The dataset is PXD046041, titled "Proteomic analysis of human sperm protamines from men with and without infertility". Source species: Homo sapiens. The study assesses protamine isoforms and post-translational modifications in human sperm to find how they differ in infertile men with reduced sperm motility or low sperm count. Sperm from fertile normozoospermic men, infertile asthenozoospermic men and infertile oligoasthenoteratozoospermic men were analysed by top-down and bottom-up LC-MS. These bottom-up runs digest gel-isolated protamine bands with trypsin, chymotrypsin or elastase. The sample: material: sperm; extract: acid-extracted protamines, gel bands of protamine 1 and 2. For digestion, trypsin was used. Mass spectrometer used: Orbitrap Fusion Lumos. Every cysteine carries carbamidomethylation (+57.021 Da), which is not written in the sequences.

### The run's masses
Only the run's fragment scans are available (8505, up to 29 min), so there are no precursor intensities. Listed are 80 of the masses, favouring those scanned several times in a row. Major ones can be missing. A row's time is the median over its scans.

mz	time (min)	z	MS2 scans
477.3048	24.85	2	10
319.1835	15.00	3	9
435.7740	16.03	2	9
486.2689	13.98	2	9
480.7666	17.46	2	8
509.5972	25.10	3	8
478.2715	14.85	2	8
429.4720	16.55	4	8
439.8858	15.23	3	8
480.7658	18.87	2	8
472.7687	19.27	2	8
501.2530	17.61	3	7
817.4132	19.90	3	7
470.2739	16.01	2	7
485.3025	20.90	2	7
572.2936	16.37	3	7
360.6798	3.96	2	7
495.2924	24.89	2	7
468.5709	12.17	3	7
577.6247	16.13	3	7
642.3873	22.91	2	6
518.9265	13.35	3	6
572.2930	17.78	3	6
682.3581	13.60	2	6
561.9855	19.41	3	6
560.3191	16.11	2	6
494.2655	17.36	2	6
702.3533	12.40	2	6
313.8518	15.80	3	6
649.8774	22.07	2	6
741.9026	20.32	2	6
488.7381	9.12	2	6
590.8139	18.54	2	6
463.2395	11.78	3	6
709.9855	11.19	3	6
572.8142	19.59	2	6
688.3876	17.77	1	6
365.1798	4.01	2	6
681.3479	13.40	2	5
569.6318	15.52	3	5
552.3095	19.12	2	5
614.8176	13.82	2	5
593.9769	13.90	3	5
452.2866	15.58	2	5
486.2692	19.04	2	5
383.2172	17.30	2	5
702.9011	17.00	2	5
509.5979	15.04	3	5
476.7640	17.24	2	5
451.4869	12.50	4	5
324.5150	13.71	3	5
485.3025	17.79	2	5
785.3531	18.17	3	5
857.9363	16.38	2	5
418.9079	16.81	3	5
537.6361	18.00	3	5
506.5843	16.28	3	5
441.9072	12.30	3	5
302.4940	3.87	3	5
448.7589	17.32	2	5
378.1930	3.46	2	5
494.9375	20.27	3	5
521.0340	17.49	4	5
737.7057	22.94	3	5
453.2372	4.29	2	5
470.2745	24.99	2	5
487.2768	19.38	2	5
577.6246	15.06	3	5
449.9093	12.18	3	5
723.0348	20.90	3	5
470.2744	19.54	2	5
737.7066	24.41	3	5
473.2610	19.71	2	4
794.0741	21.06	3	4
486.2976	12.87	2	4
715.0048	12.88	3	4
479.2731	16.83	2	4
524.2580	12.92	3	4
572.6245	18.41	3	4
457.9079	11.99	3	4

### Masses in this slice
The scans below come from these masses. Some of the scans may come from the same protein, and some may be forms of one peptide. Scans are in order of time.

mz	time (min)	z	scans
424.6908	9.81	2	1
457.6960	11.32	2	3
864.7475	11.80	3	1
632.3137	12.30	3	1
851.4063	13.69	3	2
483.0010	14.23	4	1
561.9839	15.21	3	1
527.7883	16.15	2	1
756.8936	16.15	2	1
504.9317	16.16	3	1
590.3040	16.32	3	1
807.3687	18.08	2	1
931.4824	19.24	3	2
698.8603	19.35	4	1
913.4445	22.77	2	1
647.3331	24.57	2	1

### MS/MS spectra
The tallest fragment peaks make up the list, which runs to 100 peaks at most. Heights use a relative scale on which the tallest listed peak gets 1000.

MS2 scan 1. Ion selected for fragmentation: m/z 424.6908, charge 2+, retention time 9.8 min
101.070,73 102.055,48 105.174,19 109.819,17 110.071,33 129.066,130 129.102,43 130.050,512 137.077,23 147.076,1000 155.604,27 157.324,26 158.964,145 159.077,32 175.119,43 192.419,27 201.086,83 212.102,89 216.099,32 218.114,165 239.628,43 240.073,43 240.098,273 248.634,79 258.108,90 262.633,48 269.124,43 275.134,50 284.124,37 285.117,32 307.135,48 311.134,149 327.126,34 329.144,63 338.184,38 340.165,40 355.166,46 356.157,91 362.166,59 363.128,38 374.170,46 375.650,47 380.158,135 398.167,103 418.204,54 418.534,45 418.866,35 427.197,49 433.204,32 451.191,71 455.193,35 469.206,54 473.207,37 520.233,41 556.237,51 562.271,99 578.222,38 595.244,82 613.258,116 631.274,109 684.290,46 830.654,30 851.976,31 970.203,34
Peak assignments: y1 +Q 147.076; y2 +A 218.114; y3 +G 275.134; y4 +S 362.166; y5 +A 433.204; y6 +S 520.233; b2 +EQ 258.108; b3 +A 329.144; b7 631.274; y1-H2O 129.066; y1-NH3 130.050; y2-NH3 201.086; b2-H2O 240.098; b3-H2O 311.134; b4-H2O 398.167; b5-H2O 469.206; b6-H2O 556.237; b7-H2O 613.258; b8-H2O 684.290; a1 102.055; int(AS) 159.077; int(ASG) 216.099; imm. Q 101.070
Top candidate: EQASASGAQ [very strong, 99%]
Source protein: Semenogelin-2 (SEMG2, Q02383)

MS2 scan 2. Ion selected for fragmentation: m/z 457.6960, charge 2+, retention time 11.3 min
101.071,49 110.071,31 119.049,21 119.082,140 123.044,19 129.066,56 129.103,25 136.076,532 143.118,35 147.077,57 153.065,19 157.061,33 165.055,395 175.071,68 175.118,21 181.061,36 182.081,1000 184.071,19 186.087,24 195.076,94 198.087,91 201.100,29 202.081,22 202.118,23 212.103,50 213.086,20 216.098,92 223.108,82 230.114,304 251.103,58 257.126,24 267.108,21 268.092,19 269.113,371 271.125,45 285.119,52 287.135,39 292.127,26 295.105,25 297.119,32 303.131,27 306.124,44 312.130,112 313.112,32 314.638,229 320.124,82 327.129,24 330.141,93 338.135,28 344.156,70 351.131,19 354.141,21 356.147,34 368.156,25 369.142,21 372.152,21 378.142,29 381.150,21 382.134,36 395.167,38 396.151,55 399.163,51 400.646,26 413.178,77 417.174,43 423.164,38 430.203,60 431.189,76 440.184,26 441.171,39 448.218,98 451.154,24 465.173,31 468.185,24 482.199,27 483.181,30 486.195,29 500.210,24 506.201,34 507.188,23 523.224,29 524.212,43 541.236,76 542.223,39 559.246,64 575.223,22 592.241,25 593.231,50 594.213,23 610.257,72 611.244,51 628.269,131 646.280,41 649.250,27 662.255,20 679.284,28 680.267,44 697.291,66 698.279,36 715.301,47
Peak assignments: y1 +Y 182.081; y2 +S 269.113; y3 +S 356.147; b2 +TQ 230.114; b3 +G 287.135; b4 +G 344.156; b5 +S 431.189; b6 +Q 559.246; b7 +S 646.280; y2-H2O 251.103; y3-H2O 338.135; b2-H2O 212.103; b2-NH3 213.086; b4-NH3 327.129; b5-H2O 413.178; b6-H2O 541.236; b6-NH3 542.223; b8-H2O 715.301; a2 202.118; int(SS-CO) 147.077; int(SS-H2O) 157.061; int(SS) 175.071; int(GGS-H2O) 184.071; int(QG) 186.087; int(SQ-H2O) 198.087; int(GGS) 202.081; int(SQ) 216.098; int(SQS-H2O) 285.119; int(SQS) 303.131; int(QGGS) 330.141; imm. Q 101.071; imm. Y 136.076
Top candidate: TQGGSQSSY [very strong, 99%]
Source protein: Semenogelin-2 (SEMG2, Q02383)

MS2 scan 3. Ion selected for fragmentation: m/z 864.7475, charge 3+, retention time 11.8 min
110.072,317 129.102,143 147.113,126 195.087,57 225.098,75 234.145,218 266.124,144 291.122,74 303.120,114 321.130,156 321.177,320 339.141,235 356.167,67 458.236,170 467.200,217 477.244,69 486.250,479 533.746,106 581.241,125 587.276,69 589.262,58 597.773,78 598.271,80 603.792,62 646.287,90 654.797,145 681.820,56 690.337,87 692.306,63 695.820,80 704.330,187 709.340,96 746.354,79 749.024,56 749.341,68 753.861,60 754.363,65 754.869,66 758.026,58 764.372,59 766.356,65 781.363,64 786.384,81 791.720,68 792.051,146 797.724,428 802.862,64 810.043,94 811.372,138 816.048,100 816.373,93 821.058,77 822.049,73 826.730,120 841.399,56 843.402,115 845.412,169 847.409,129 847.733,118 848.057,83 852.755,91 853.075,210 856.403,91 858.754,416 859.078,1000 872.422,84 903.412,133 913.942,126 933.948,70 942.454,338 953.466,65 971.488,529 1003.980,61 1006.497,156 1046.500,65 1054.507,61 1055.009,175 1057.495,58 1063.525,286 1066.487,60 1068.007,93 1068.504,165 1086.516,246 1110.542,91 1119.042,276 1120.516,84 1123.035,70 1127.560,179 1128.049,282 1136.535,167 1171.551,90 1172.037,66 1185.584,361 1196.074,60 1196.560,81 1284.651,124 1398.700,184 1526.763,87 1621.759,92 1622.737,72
Peak assignments: y1 +K 147.113; y2 +S 234.145; y3 +S 321.177; y4 +H 458.236; y5 +E 587.276; y7 +RE 872.422; y8 +V 971.488; y8^2 486.250; y9 +D 1086.516; y10 +V 1185.584; y11 +V 1284.651; y12 +N 1398.700; y13 +Q 1526.763; y14^2 +Y 845.412; y15^2 +H 913.942; y16^2 +G 942.454; y17^2 +K 1006.497; y18^2 +N 1063.525; y19^2 +Q 1127.560; y20^2 +H 1196.074; y20^3 797.724; y21^3 +S 826.730; b3 +NSH 339.141; b4 +Q 467.200; b5 +N 581.241; b5^2 291.122; b6 +K 709.340; b7 +G 766.356; b8 +H 903.412; b9 +Y 1066.487; b9^2 533.746; b10^2 +Q 597.773; b11^2 +N 654.797; b12^2 +V 704.330; b13^2 +V 753.861; b14 +D 1621.759; b14^2 811.372; b18^2 1068.007; b19^2 +H 1136.535; y1-H2O 129.102; y8-H2O 953.466; y8-H2O^2 477.244; y9-H2O 1068.504; y13-H2O^2 754.869; y16-NH3^2 933.948; y18-H2O^2 1054.507; y18-NH3^2 1055.009; y19-NH3^2 1119.042; b3-H2O 321.130; b4-H2O^2 225.098; b6-NH3 692.306; b7-NH3 749.341; b10-NH3^2 589.262; b11-NH3^2 646.287; b12-NH3^2 695.820; b14-NH3^2 802.862; b20-NH3^2 1171.551; p-H2O^3 858.754; p-NH3^3 859.078; int(GH) 195.087; int(HQ) 266.124; imm. H 110.072; b10^2+i 598.271; b13^2+i 754.363
Top candidate: NSHQNKGHYQNVVDVREEHSSK [very strong, 99%]
Source protein: Semenogelin-2 (SEMG2, Q02383)

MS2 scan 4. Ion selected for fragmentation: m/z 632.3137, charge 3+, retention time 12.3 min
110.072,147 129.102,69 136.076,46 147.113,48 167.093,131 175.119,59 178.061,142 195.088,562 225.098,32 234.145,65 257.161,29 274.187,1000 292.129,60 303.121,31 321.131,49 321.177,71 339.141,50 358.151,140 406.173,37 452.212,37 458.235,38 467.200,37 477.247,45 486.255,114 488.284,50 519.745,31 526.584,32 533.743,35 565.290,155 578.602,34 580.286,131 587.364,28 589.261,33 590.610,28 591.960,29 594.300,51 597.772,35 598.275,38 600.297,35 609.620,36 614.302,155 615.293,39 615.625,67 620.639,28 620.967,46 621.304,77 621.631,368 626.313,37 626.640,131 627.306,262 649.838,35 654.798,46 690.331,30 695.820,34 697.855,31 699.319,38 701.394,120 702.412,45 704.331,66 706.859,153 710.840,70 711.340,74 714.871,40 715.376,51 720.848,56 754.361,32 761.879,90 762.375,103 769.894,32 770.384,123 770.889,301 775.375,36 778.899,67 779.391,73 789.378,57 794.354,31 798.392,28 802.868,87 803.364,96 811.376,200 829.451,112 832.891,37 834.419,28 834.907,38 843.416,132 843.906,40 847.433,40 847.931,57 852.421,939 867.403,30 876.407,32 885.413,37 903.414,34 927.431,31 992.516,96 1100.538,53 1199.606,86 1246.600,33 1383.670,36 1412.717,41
Compared with scan 3, this peptide measures about 697.30 Da lighter. Recurring here: that scan's b3, b4, b8, b9^2, b10^2, b11^2, b12^2 and b14^2. Shifted by that mass: scan 3's y7 to 175.119 (y1 here), y8 to 274.187 (y2 here), y10 to 488.284 (y4 here), y12 to 701.394 (y6 here), y13 to 829.451 (y7 here).
Peak assignments: y1 +R 175.119; y2 +V 274.187; y4 +VD 488.284; y6 +NV 701.394; y7 +Q 829.451; y8 +Y 992.516; y9^2 +H 565.290; y12^2 +NKG 714.871; y13^2 +Q 778.899; y14^2 +H 847.433; y15^3 +S 594.300; b3 +NSH 339.141; b4 +Q 467.200; b8 903.414; b8^2 452.212; b9^2 +Y 533.743; b10^2 +Q 597.772; b11^2 +N 654.798; b12^2 +V 704.331; b14^2 +VD 811.376; y2-NH3 257.161; y13-H2O^2 769.894; y13-NH3^2 770.384; b3-H2O 321.131; b4-H2O^2 225.098; b8-H2O 885.413; b10-NH3^2 589.261; b12-NH3^2 695.820; b14-NH3^2 802.868; p-H2O^3 626.313; p-NH3^3 626.640; int(GHY) 358.151; int(YQN) 406.173; imm. H 110.072; imm. Y 136.076; b10^2+i 598.275; y12^2+i 715.376; b14-NH3^2+i 803.364; y14^2+i 847.931
Top candidate: NSHQNKGHYQNVVDVR [very strong, 99%]
Source protein: Semenogelin-2 (SEMG2, Q02383)

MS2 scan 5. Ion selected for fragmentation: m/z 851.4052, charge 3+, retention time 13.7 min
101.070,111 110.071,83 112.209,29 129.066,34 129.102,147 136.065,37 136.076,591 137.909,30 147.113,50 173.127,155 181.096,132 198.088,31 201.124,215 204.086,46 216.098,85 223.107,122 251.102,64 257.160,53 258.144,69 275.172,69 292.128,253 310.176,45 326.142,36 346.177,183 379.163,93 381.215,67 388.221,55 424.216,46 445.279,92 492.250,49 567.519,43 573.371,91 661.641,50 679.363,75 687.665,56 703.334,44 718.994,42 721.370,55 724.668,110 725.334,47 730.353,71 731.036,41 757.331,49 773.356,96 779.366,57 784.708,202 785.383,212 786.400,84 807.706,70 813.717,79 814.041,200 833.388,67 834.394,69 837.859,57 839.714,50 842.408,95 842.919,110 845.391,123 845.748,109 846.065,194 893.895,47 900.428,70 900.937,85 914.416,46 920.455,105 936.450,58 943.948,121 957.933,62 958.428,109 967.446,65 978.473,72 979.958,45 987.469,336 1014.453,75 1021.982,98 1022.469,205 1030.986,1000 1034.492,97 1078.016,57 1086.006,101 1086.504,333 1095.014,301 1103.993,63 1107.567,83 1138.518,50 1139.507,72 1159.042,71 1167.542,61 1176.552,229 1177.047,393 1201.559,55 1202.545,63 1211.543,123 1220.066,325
Peak assignments: y1 +K 147.113; y2 +Q 275.172; y4 +GI 445.279; y5 +K 573.371; y9 1034.492; y13^2 785.383; y15^2 +TE 900.428; y16^2 +S 943.948; y17^2 +S 987.469; y18^2 +S 1030.986; y19^2 +Q 1095.014; y20^2 +Y 1176.552; y21^2 +S 1220.066; b2 +IS 201.124; b4 +YQ 492.250; b12^2 703.334; b20^2 1139.507; y1-H2O 129.102; y2-H2O 257.160; y2-NH3 258.144; y17-H2O^2 978.473; y18-H2O^2 1021.982; y18-NH3^2 1022.469; y19-H2O^2 1086.006; y19-NH3^2 1086.504; y20-H2O^2 1167.542; y21-NH3^2 1211.543; b3-H2O 346.177; a2 173.127; p-H2O^3 845.391; p-NH3^3 845.748; int(QS-H2O) 198.088; int(QS) 216.098; int(SY-CO) 223.107; int(SY) 251.102; int(YQ) 292.128; int(SYQ) 379.163; imm. Q 101.070; imm. H 110.071; imm. Y 136.076; y15^2+i 900.937; y20^2+i 1177.047
Top candidate: ISYQSSSTEERHLN[+0.9840]CGEKGIQK [weak, 50%]
Source protein: Semenogelin-2 (SEMG2, Q02383), if the peptide is right

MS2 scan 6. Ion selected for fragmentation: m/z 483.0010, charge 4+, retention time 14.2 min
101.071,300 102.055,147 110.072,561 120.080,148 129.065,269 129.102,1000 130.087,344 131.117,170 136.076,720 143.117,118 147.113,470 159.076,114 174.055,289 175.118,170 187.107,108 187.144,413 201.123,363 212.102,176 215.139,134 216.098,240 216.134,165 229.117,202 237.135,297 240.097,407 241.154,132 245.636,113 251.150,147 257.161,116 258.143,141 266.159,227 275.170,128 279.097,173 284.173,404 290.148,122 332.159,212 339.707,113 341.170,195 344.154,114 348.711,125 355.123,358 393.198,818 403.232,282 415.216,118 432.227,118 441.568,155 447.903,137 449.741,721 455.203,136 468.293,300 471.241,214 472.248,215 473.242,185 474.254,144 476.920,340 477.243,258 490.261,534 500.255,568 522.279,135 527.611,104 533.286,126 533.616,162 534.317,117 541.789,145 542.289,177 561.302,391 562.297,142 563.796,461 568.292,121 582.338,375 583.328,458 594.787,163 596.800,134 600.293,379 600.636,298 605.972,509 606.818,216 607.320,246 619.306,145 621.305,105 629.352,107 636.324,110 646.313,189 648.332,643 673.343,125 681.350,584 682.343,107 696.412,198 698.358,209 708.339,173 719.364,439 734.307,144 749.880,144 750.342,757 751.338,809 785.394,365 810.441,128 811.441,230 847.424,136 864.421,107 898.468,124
Peak assignments: y1 +K 147.113; y2 +Q 275.170; y4 +GA 403.232; y5 +S 490.261; y5^2 245.636; y6 +A 561.302; y7 +S 648.332; y8 +A 719.364; y9 +Q 847.424; y14^2 681.350; y15^2 +H 749.880; y15^3 500.255; y16^3 +V 533.286; y17^3 +W[+31.9898] 605.972; b2 +LW[+31.9898] 332.159; b4 +VH 568.292; b9^2 541.789; y1-H2O 129.102; y1-NH3 130.087; y2-H2O 257.161; y2-NH3 258.143; y5-H2O 472.248; y5-NH3 473.242; y9-H2O^2 415.216; b10-H2O^2 596.800; int(ASG) 216.098; int(W[+31.9898]VH) 455.203; imm. Q 101.071; imm. E 102.055; imm. H 110.072; y16^3+i 533.616; b9^2+i 542.289
Top candidate: LW[+31.9898]VHGLSKEQASASGAQK [strong, 85%]
Source protein: Semenogelin-2 (SEMG2, Q02383)

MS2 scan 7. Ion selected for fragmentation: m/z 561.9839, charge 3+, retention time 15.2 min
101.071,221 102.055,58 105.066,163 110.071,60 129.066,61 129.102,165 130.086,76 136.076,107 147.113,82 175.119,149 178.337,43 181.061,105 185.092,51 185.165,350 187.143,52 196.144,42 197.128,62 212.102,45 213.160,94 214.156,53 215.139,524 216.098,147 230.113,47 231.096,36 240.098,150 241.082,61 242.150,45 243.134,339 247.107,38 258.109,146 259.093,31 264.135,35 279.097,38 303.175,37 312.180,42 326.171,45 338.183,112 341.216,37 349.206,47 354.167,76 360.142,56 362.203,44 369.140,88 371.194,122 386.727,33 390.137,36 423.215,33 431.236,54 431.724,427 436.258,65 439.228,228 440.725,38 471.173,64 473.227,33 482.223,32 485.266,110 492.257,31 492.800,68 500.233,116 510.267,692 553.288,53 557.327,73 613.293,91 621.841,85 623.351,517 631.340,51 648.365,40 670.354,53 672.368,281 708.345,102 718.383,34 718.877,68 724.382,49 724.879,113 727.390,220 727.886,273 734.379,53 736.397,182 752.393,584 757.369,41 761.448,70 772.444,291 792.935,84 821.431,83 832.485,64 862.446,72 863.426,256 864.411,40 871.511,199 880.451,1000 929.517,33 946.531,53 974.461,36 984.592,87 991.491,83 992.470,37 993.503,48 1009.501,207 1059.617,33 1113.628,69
Peak assignments: y1 +R 175.119; y2 +Q 303.175; y3 +Q 431.236; y6 +VNK 772.444; y6^2 386.727; y7 +V 871.511; y7^2 436.258; y8 +L 984.592; y8^2 492.800; y9 +E 1113.628; y9^2 557.327; y10^2 +E 621.841; y11^2 +T 672.368; y12^2 +Q 736.397; y13^2 +L 792.935; b2 +VL 213.160; b3 +Q 341.216; y12-H2O^2 727.390; y12-NH3^2 727.886; b5-H2O 553.288; a2 185.165; int(TEE) 360.142; int(TEEL) 473.227; imm. Q 101.071; imm. E 102.055
Top candidate: VLQTEELVVNKQQR [very strong, 99%]
Source protein: Semenogelin-2 (SEMG2, Q02383)

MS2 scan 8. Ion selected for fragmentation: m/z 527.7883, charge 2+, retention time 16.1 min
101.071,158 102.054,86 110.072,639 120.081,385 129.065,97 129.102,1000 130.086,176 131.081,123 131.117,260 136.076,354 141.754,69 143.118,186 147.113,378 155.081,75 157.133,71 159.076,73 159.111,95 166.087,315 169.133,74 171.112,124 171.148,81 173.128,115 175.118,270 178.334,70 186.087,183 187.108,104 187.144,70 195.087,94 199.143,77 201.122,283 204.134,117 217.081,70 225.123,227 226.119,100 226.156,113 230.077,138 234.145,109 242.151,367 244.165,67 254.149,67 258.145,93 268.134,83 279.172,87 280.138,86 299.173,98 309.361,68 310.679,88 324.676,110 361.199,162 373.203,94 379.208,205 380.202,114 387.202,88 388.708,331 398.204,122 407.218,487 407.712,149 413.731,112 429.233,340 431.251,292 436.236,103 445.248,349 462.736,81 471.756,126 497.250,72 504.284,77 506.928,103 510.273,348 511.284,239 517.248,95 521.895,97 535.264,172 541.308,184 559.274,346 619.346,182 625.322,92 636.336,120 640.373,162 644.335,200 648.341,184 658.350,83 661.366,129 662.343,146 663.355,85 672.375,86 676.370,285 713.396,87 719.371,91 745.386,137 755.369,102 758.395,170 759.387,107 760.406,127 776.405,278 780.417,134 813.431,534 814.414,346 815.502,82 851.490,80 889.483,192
Peak assignments: y1 +F 166.087; y2 +I 279.172; y5 +PKD 619.346; y6 +G 676.370; y7 +H 813.431; y7^2 407.218; b2 +LQ 242.151; b3 +H 379.208; b4 +G 436.236; b7 +PKD 776.405; b7^2 388.708; b8 +I 889.483; b8^2 445.248; y4-H2O 504.284; y6-H2O 658.350; y8-NH3^2 462.736; b2-NH3 225.123; b3-H2O 361.199; b7-H2O 758.395; b7-NH3 759.387; int(GPKD) 398.204; imm. Q 101.071; imm. H 110.072; imm. F 120.081
Top candidate: LQHGPKDIF [very strong, 99%]
Source protein: Semenogelin-2 (SEMG2, Q02383)

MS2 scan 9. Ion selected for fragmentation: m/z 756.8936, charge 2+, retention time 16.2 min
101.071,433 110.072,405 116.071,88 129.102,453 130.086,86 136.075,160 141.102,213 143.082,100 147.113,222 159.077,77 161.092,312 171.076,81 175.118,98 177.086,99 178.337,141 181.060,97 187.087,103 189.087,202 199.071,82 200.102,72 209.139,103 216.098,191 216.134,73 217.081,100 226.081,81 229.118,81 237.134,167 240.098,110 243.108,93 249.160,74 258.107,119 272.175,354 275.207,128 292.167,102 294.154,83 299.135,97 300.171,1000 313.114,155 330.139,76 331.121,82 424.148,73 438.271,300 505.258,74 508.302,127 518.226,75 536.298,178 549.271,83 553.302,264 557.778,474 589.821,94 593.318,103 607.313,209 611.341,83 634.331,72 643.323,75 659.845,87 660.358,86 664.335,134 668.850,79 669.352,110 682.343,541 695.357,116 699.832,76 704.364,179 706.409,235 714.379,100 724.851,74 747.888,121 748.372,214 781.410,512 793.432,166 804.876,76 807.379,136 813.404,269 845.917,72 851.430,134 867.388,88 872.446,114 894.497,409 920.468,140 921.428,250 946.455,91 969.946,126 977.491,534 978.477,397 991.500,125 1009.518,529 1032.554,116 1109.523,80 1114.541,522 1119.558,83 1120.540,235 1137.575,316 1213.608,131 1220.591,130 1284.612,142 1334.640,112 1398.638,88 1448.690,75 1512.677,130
Peak assignments: y2 +AS 177.086; y8 807.379; y9 +L 920.468; y10 +G 977.491; y11 +H 1114.541; y11^2 557.778; y12 +V 1213.608; y12^2 607.313; b2 +LW 300.171; b4 +VH 536.298; b5 +G 593.318; b6 +L 706.409; b7 +S 793.432; b10^2 +KEQ 589.821; b12^2 +AS 668.850; b13^2 +A 704.364; y2-H2O 159.077; y11-NH3^2 549.271; b9-H2O 1032.554; b12-H2O^2 659.845; b13-H2O^2 695.357; a2 272.175; a4 508.302; p-H2O^2 747.888; p-NH3^2 748.372; int(VHG) 294.154; imm. Q 101.071; imm. H 110.072; b12^2+i 669.352
Top candidate: LWVHGLSKEQASAS [very strong, 99%]
Source protein: Semenogelin-2 (SEMG2, Q02383)

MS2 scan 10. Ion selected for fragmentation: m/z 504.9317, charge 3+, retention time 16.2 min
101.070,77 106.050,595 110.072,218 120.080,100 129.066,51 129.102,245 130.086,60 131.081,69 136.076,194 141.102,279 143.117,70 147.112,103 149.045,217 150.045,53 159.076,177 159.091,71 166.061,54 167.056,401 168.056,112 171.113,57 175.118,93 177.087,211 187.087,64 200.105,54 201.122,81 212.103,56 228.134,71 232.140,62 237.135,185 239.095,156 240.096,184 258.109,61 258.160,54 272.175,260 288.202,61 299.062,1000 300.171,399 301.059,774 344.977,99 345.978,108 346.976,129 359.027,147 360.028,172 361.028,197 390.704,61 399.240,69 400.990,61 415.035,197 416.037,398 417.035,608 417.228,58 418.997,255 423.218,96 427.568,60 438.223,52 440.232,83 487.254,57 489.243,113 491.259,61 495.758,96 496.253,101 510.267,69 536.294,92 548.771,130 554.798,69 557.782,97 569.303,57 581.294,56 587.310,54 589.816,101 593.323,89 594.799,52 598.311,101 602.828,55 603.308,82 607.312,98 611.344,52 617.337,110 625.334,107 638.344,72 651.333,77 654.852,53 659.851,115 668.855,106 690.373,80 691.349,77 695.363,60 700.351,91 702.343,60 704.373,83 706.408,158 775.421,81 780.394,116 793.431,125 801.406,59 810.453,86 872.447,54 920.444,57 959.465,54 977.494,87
Same neutral mass as scan 9, at another charge and at about the same time. Recurring here: that scan's b7, b10^2, b12^2, b13^2, y2, y10, y11^2 and y12^2.
Peak assignments: y1 +S 106.050; y2 +A 177.087; y10 977.494; y10^2 489.243; y11^2 +H 557.782; y12^2 +V 607.312; y13^2 +W 700.351; b2 +LW 300.171; b3 +V 399.240; b4 +H 536.294; b5 +G 593.323; b6 +L 706.408; b7 +S 793.431; b10^2 +KEQ 589.816; b11^2 +A 625.334; b12^2 +S 668.855; b13^2 +A 704.373; y2-H2O 159.076; y7-H2O 702.343; y10-H2O 959.465; y11-H2O^2 548.771; y12-H2O^2 598.311; y13-H2O^2 691.349; b7-H2O 775.421; b12-H2O^2 659.851; b13-H2O^2 695.363; a2 272.175; imm. Q 101.070; imm. H 110.072; imm. W 159.091
Top candidate: LWVHGLSKEQASAS [very strong, 99%]
Source protein: Semenogelin-2 (SEMG2, Q02383)

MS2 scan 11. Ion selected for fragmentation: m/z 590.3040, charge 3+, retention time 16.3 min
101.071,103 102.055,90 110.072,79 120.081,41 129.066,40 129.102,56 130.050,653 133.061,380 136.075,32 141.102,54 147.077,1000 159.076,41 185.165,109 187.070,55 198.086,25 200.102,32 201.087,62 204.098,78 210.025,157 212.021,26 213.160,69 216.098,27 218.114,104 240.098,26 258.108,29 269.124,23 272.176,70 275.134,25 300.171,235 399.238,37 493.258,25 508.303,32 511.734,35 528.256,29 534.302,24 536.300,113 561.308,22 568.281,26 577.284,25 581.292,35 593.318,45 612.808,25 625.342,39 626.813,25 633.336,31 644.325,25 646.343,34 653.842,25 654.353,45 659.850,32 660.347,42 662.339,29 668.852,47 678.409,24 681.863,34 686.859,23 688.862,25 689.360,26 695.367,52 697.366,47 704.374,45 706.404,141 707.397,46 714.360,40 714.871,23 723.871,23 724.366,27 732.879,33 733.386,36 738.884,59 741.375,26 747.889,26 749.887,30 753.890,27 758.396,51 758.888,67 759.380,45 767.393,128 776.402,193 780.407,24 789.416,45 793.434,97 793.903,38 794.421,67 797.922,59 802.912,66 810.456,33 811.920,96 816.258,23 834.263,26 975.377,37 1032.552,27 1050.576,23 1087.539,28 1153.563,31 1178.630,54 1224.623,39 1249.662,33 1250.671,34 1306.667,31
Against scan 10, this peptide measures about 256.12 Da heavier. The peaks in common include that scan's b3, b4, b5, b6, b7, b11^2, b12^2 and b13^2.
Peak assignments: y1 +Q 147.077; y2 +A 218.114; y3 +G 275.134; b2 +LW 300.171; b3 +V 399.238; b4 +H 536.300; b5 +G 593.318; b6 +L 706.404; b7 +S 793.434; b9 +KE 1050.576; b10 +Q 1178.630; b11 +A 1249.662; b11^2 625.342; b12^2 +S 668.852; b13^2 +A 704.374; b14^2 +S 747.889; b15^2 +G 776.402; b16^2 +A 811.920; y1-H2O 129.066; y1-NH3 130.050; y2-H2O 200.102; y2-NH3 201.087; y3-NH3 258.108; b9-H2O 1032.552; b12-H2O^2 659.850; b12-NH3^2 660.347; b13-H2O^2 695.367; b14-H2O^2 738.884; b15-H2O^2 767.393; b16-H2O^2 802.912; a2 272.176; a4 508.303; a6 678.409; int(AS) 159.076; int(ASG-H2O) 198.086; int(ASG) 216.098; imm. Q 101.071; imm. E 102.055; imm. H 110.072; b11+i 1250.671
Top candidate: LWVHGLSKEQASASGAQ [very strong, 99%]
Source protein: Semenogelin-2 (SEMG2, Q02383)

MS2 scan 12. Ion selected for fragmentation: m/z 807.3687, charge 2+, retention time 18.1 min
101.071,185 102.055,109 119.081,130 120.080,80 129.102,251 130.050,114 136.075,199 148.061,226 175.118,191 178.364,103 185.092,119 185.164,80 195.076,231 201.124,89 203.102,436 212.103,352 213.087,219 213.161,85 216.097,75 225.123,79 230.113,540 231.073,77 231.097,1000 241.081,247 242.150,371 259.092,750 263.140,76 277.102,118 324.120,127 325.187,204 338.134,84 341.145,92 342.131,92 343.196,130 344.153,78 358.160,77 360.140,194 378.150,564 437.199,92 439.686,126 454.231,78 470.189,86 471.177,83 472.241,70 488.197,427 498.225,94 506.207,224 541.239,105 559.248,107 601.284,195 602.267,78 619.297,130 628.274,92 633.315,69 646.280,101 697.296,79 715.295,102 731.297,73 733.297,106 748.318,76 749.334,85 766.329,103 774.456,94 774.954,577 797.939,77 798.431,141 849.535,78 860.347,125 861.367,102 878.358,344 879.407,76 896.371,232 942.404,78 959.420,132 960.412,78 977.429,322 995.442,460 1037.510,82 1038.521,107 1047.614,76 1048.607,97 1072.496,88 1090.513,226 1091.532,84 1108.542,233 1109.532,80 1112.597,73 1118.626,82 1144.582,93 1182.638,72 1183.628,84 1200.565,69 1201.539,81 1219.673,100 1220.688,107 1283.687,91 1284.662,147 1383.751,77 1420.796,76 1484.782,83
Against scan 2, the neutral mass is about 699.35 Da heavier. The peaks in common include that scan's b2, b4, b6 and b7.
Peak assignments: y1 +E 148.061; y2 +E 277.102; y3 +T 378.150; y4 +Q 506.207; y5 +L 619.297; b2 +TQ 230.113; b4 +GG 344.153; b6 +SQ 559.248; b7 +S 646.280; b8 +S 733.297; b9 +Y 896.371; b10 +V 995.442; b11 +L 1108.542; y1-H2O 130.050; y2-H2O 259.092; y3-H2O 360.140; y4-H2O 488.197; y5-H2O 601.284; y5-NH3 602.267; b2-H2O 212.103; b2-NH3 213.087; b6-H2O 541.239; b7-H2O 628.274; b8-H2O 715.295; b9-H2O 878.358; b10-H2O 977.429; b11-H2O 1090.513; int(VL-CO) 185.164; int(TE-CO) 203.102; int(VL) 213.161; int(SQ) 216.097; int(TE) 231.097; int(LQ) 242.150; int(YV) 263.140; int(LQT-H2O) 325.187; int(SSY) 338.134; int(LQT) 343.196; int(SSYV) 437.199; int(LQTE) 472.241; imm. Q 101.071; imm. E 102.055; imm. Y 136.075
Top candidate: TQGGSQSSYVLQTEE [very strong, 99%]
Source protein: Semenogelin-2 (SEMG2, Q02383)

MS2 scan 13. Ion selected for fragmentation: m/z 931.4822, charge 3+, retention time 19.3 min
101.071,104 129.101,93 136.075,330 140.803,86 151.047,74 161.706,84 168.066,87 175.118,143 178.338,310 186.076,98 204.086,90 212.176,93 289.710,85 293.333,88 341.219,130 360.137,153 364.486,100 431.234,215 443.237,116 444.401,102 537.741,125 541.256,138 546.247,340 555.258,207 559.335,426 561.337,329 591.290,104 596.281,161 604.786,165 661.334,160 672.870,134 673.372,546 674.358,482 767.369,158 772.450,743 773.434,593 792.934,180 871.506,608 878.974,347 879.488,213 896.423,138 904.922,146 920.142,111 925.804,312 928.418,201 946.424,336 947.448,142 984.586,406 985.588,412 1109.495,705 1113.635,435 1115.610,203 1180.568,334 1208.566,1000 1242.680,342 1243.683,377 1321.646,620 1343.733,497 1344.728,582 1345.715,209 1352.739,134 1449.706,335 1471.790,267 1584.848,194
Relative to scan 7, this peptide measures about 1108.49 Da heavier. The peaks in common include scan 7's y1, y3, y6, y7, y8, y9 and y13^2. Shifted by that mass: that scan's b2 to 1321.646 (b13 here), b3 to 1449.706 (b14 here).
Peak assignments: y1 +R 175.118; y3 +QQ 431.234; y4 +K 559.335; y5 +N 673.372; y6 +V 772.450; y7 +V 871.506; y8 +L 984.586; y9 +E 1113.635; y10 +E 1242.680; y11 +T 1343.733; y12 +Q 1471.790; y13 +L 1584.848; y13^2 792.934; b4 443.237; b10 946.424; b11 +Y 1109.495; b11^2 555.258; b12 +V 1208.566; b12^2 604.786; b13 +L 1321.646; b13^2 661.334; b14 +Q 1449.706; b17^2 +TEE 904.922; b10-H2O 928.418; b11-H2O^2 546.247; b12-NH3^2 596.281; b15-NH3^2 767.369; b17-NH3^2 896.423; a12 1180.568; p-NH3^3 925.804; int(VLQ) 341.219; int(TEE) 360.137; imm. Q 101.071; imm. Y 136.075; y8+i 985.588; y10+i 1243.683; y11+i 1344.728
Top candidate: GRTQGGSQSSYVLQTEELVVNKQQR [very strong, 99%]
Source protein: Semenogelin-2 (SEMG2, Q02383)

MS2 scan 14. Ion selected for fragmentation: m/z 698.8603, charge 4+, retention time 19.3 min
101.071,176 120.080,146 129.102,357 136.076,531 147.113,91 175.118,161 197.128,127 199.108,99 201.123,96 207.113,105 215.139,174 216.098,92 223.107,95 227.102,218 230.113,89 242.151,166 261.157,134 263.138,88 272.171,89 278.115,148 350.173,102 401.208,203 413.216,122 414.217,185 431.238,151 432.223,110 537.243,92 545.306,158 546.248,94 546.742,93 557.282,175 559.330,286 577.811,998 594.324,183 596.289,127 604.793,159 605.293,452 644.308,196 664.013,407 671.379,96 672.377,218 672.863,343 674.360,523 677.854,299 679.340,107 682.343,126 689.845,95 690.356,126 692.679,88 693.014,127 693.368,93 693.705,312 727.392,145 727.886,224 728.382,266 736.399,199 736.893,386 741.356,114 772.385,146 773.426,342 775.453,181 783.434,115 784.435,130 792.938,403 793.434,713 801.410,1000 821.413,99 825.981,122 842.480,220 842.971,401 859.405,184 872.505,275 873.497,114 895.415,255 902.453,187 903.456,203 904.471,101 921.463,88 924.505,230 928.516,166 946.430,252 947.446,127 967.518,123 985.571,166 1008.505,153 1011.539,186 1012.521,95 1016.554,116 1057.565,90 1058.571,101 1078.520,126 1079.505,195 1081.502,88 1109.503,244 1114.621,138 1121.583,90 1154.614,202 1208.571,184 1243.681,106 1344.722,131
Same neutral mass as scan 13, at another charge and at about the same time. Recurring here: scan 13's b10, b11, b12, b12^2, y1, y3, y4 and y13^2.
Peak assignments: y1 +R 175.118; y3 +QQ 431.238; y4 +K 559.330; y11^2 672.377; y12^2 +Q 736.399; y13^2 +L 792.938; y14^2 +V 842.480; y16^2 +SY 967.518; y17^3 +S 674.360; b6 557.282; b7 +S 644.308; b9 +QS 859.405; b10 +S 946.430; b11 +Y 1109.503; b12 +V 1208.571; b12^2 604.793; y3-NH3 414.217; y12-H2O^2 727.392; y12-NH3^2 727.886; y13-NH3^2 784.435; b11-H2O^2 546.248; b11-NH3^2 546.742; a11 1081.502; int(SYV) 350.173; imm. Q 101.071; imm. Y 136.076; y12-NH3^2+i 728.382; y13^2+i 793.434
Top candidate: GRTQGGSQSSYVLQTEELVVNKQQR [very strong, 99%]
Source protein: Semenogelin-2 (SEMG2, Q02383)

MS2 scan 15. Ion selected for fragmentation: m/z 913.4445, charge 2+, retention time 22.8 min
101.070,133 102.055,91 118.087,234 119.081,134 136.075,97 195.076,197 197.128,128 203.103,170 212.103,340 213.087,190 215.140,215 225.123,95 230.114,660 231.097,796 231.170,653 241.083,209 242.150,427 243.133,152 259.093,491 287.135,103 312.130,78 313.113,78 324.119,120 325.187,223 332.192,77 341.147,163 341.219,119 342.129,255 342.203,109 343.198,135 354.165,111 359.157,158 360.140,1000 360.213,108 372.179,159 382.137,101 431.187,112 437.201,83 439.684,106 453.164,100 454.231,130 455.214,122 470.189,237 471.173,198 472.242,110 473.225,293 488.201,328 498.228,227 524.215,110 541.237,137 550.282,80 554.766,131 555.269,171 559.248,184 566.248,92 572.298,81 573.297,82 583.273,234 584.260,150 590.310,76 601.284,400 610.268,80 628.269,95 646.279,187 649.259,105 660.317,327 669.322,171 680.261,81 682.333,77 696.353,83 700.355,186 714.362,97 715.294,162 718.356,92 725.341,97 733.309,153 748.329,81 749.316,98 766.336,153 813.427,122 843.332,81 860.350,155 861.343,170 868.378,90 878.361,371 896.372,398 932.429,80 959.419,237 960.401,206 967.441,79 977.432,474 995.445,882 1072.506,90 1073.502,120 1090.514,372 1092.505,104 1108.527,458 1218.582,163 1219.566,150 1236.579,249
Against scan 12, the neutral mass is about 212.15 Da heavier. Recurring here: scan 12's b2, b6, b7, b8, b9, b10 and b11. Shifted by that mass: that scan's y1 to 360.213 (y3 here), y3 to 590.310 (y5 here), y4 to 718.356 (y6 here).
Peak assignments: y1 +V 118.087; y2 +L 231.170; y3 +E 360.213; y5 +TE 590.310; y6 +Q 718.356; b2 +TQ 230.114; b3 +G 287.135; b5 +GS 431.187; b6 +Q 559.248; b7 +S 646.279; b8 +S 733.309; b9 +Y 896.372; b10 +V 995.445; b11 +L 1108.527; b12 +Q 1236.579; y3-H2O 342.203; y5-H2O 572.298; y6-H2O 700.355; y7-H2O 813.427; b2-H2O 212.103; b2-NH3 213.087; b6-H2O 541.237; b7-H2O 628.269; b8-H2O 715.294; b9-H2O 878.361; b10-H2O 977.432; b11-H2O 1090.514; b12-H2O 1218.582; b12-NH3 1219.566; a9 868.378; int(LQT-H2O) 325.187; int(QTE-H2O) 341.147; int(VLQ) 341.219; int(TEE-H2O) 342.129; int(LQT) 343.198; int(EEL-H2O) 354.165; int(QTE) 359.157; int(TEE) 360.140; int(EEL) 372.179; int(SSYV) 437.201; int(LQTE) 472.242; int(TEEL) 473.225; int(QTEE) 488.201; imm. Q 101.070; imm. E 102.055; imm. Y 136.075
Top candidate: TQGGSQSSYVLQTEELV [very strong, 99%]
Source protein: Semenogelin-2 (SEMG2, Q02383)

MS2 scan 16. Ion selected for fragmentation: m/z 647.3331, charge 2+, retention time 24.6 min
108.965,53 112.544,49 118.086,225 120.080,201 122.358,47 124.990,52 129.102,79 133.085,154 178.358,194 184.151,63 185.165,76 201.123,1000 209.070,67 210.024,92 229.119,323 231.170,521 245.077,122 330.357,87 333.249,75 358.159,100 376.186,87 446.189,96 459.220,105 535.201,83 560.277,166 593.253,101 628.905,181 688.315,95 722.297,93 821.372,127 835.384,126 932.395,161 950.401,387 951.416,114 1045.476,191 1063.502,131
Peak assignments: y1 +V 118.086; y2 +L 231.170; b2 +DI 229.119; b3 +F 376.186; b7 821.372; b8 +E 950.401; b9 +L 1063.502; b4-H2O 459.220; b5-H2O 560.277; b8-H2O 932.395; b9-H2O 1045.476; a2 201.123; int(DE) 245.077; int(DEL) 358.159; int(TTQD) 446.189; imm. F 120.080
Top candidate: DIFTTQDELLV [very strong, 99%]
Source protein: Semenogelin-2 (SEMG2, Q02383)

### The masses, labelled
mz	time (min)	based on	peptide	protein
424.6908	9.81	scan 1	EQASASGAQ	SEMG2
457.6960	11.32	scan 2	TQGGSQSSY	SEMG2
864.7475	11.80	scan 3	NSHQNKGHYQNVVDVREEHSSK	SEMG2
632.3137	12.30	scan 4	NSHQNKGHYQNVVDVR	SEMG2
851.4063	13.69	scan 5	ISYQSSSTEERHLN[+0.9840]CGEKGIQK (uncertain)	SEMG2, if the peptide is right
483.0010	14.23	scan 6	LW[+31.9898]VHGLSKEQASASGAQK	SEMG2
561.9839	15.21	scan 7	VLQTEELVVNKQQR	SEMG2
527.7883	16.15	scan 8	LQHGPKDIF	SEMG2
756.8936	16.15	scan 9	LWVHGLSKEQASAS	SEMG2
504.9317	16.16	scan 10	LWVHGLSKEQASAS	SEMG2
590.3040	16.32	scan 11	LWVHGLSKEQASASGAQ	SEMG2
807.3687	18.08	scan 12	TQGGSQSSYVLQTEE	SEMG2
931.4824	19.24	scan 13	GRTQGGSQSSYVLQTEELVVNKQQR	SEMG2
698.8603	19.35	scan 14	GRTQGGSQSSYVLQTEELVVNKQQR	SEMG2
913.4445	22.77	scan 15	TQGGSQSSYVLQTEELV	SEMG2
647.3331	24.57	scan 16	DIFTTQDELLV	SEMG2

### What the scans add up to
- Scans 1, 2, 3, 4, 6, 7, 8, 9, 10, 11, 12, 13, 14, 15 and 16: 13 peptides of Semenogelin-2 (SEMG2, Q02383). These scans cover residues 166-208, 212-233 and 246-262 of its 582 residues. Scan 5 may belong here too.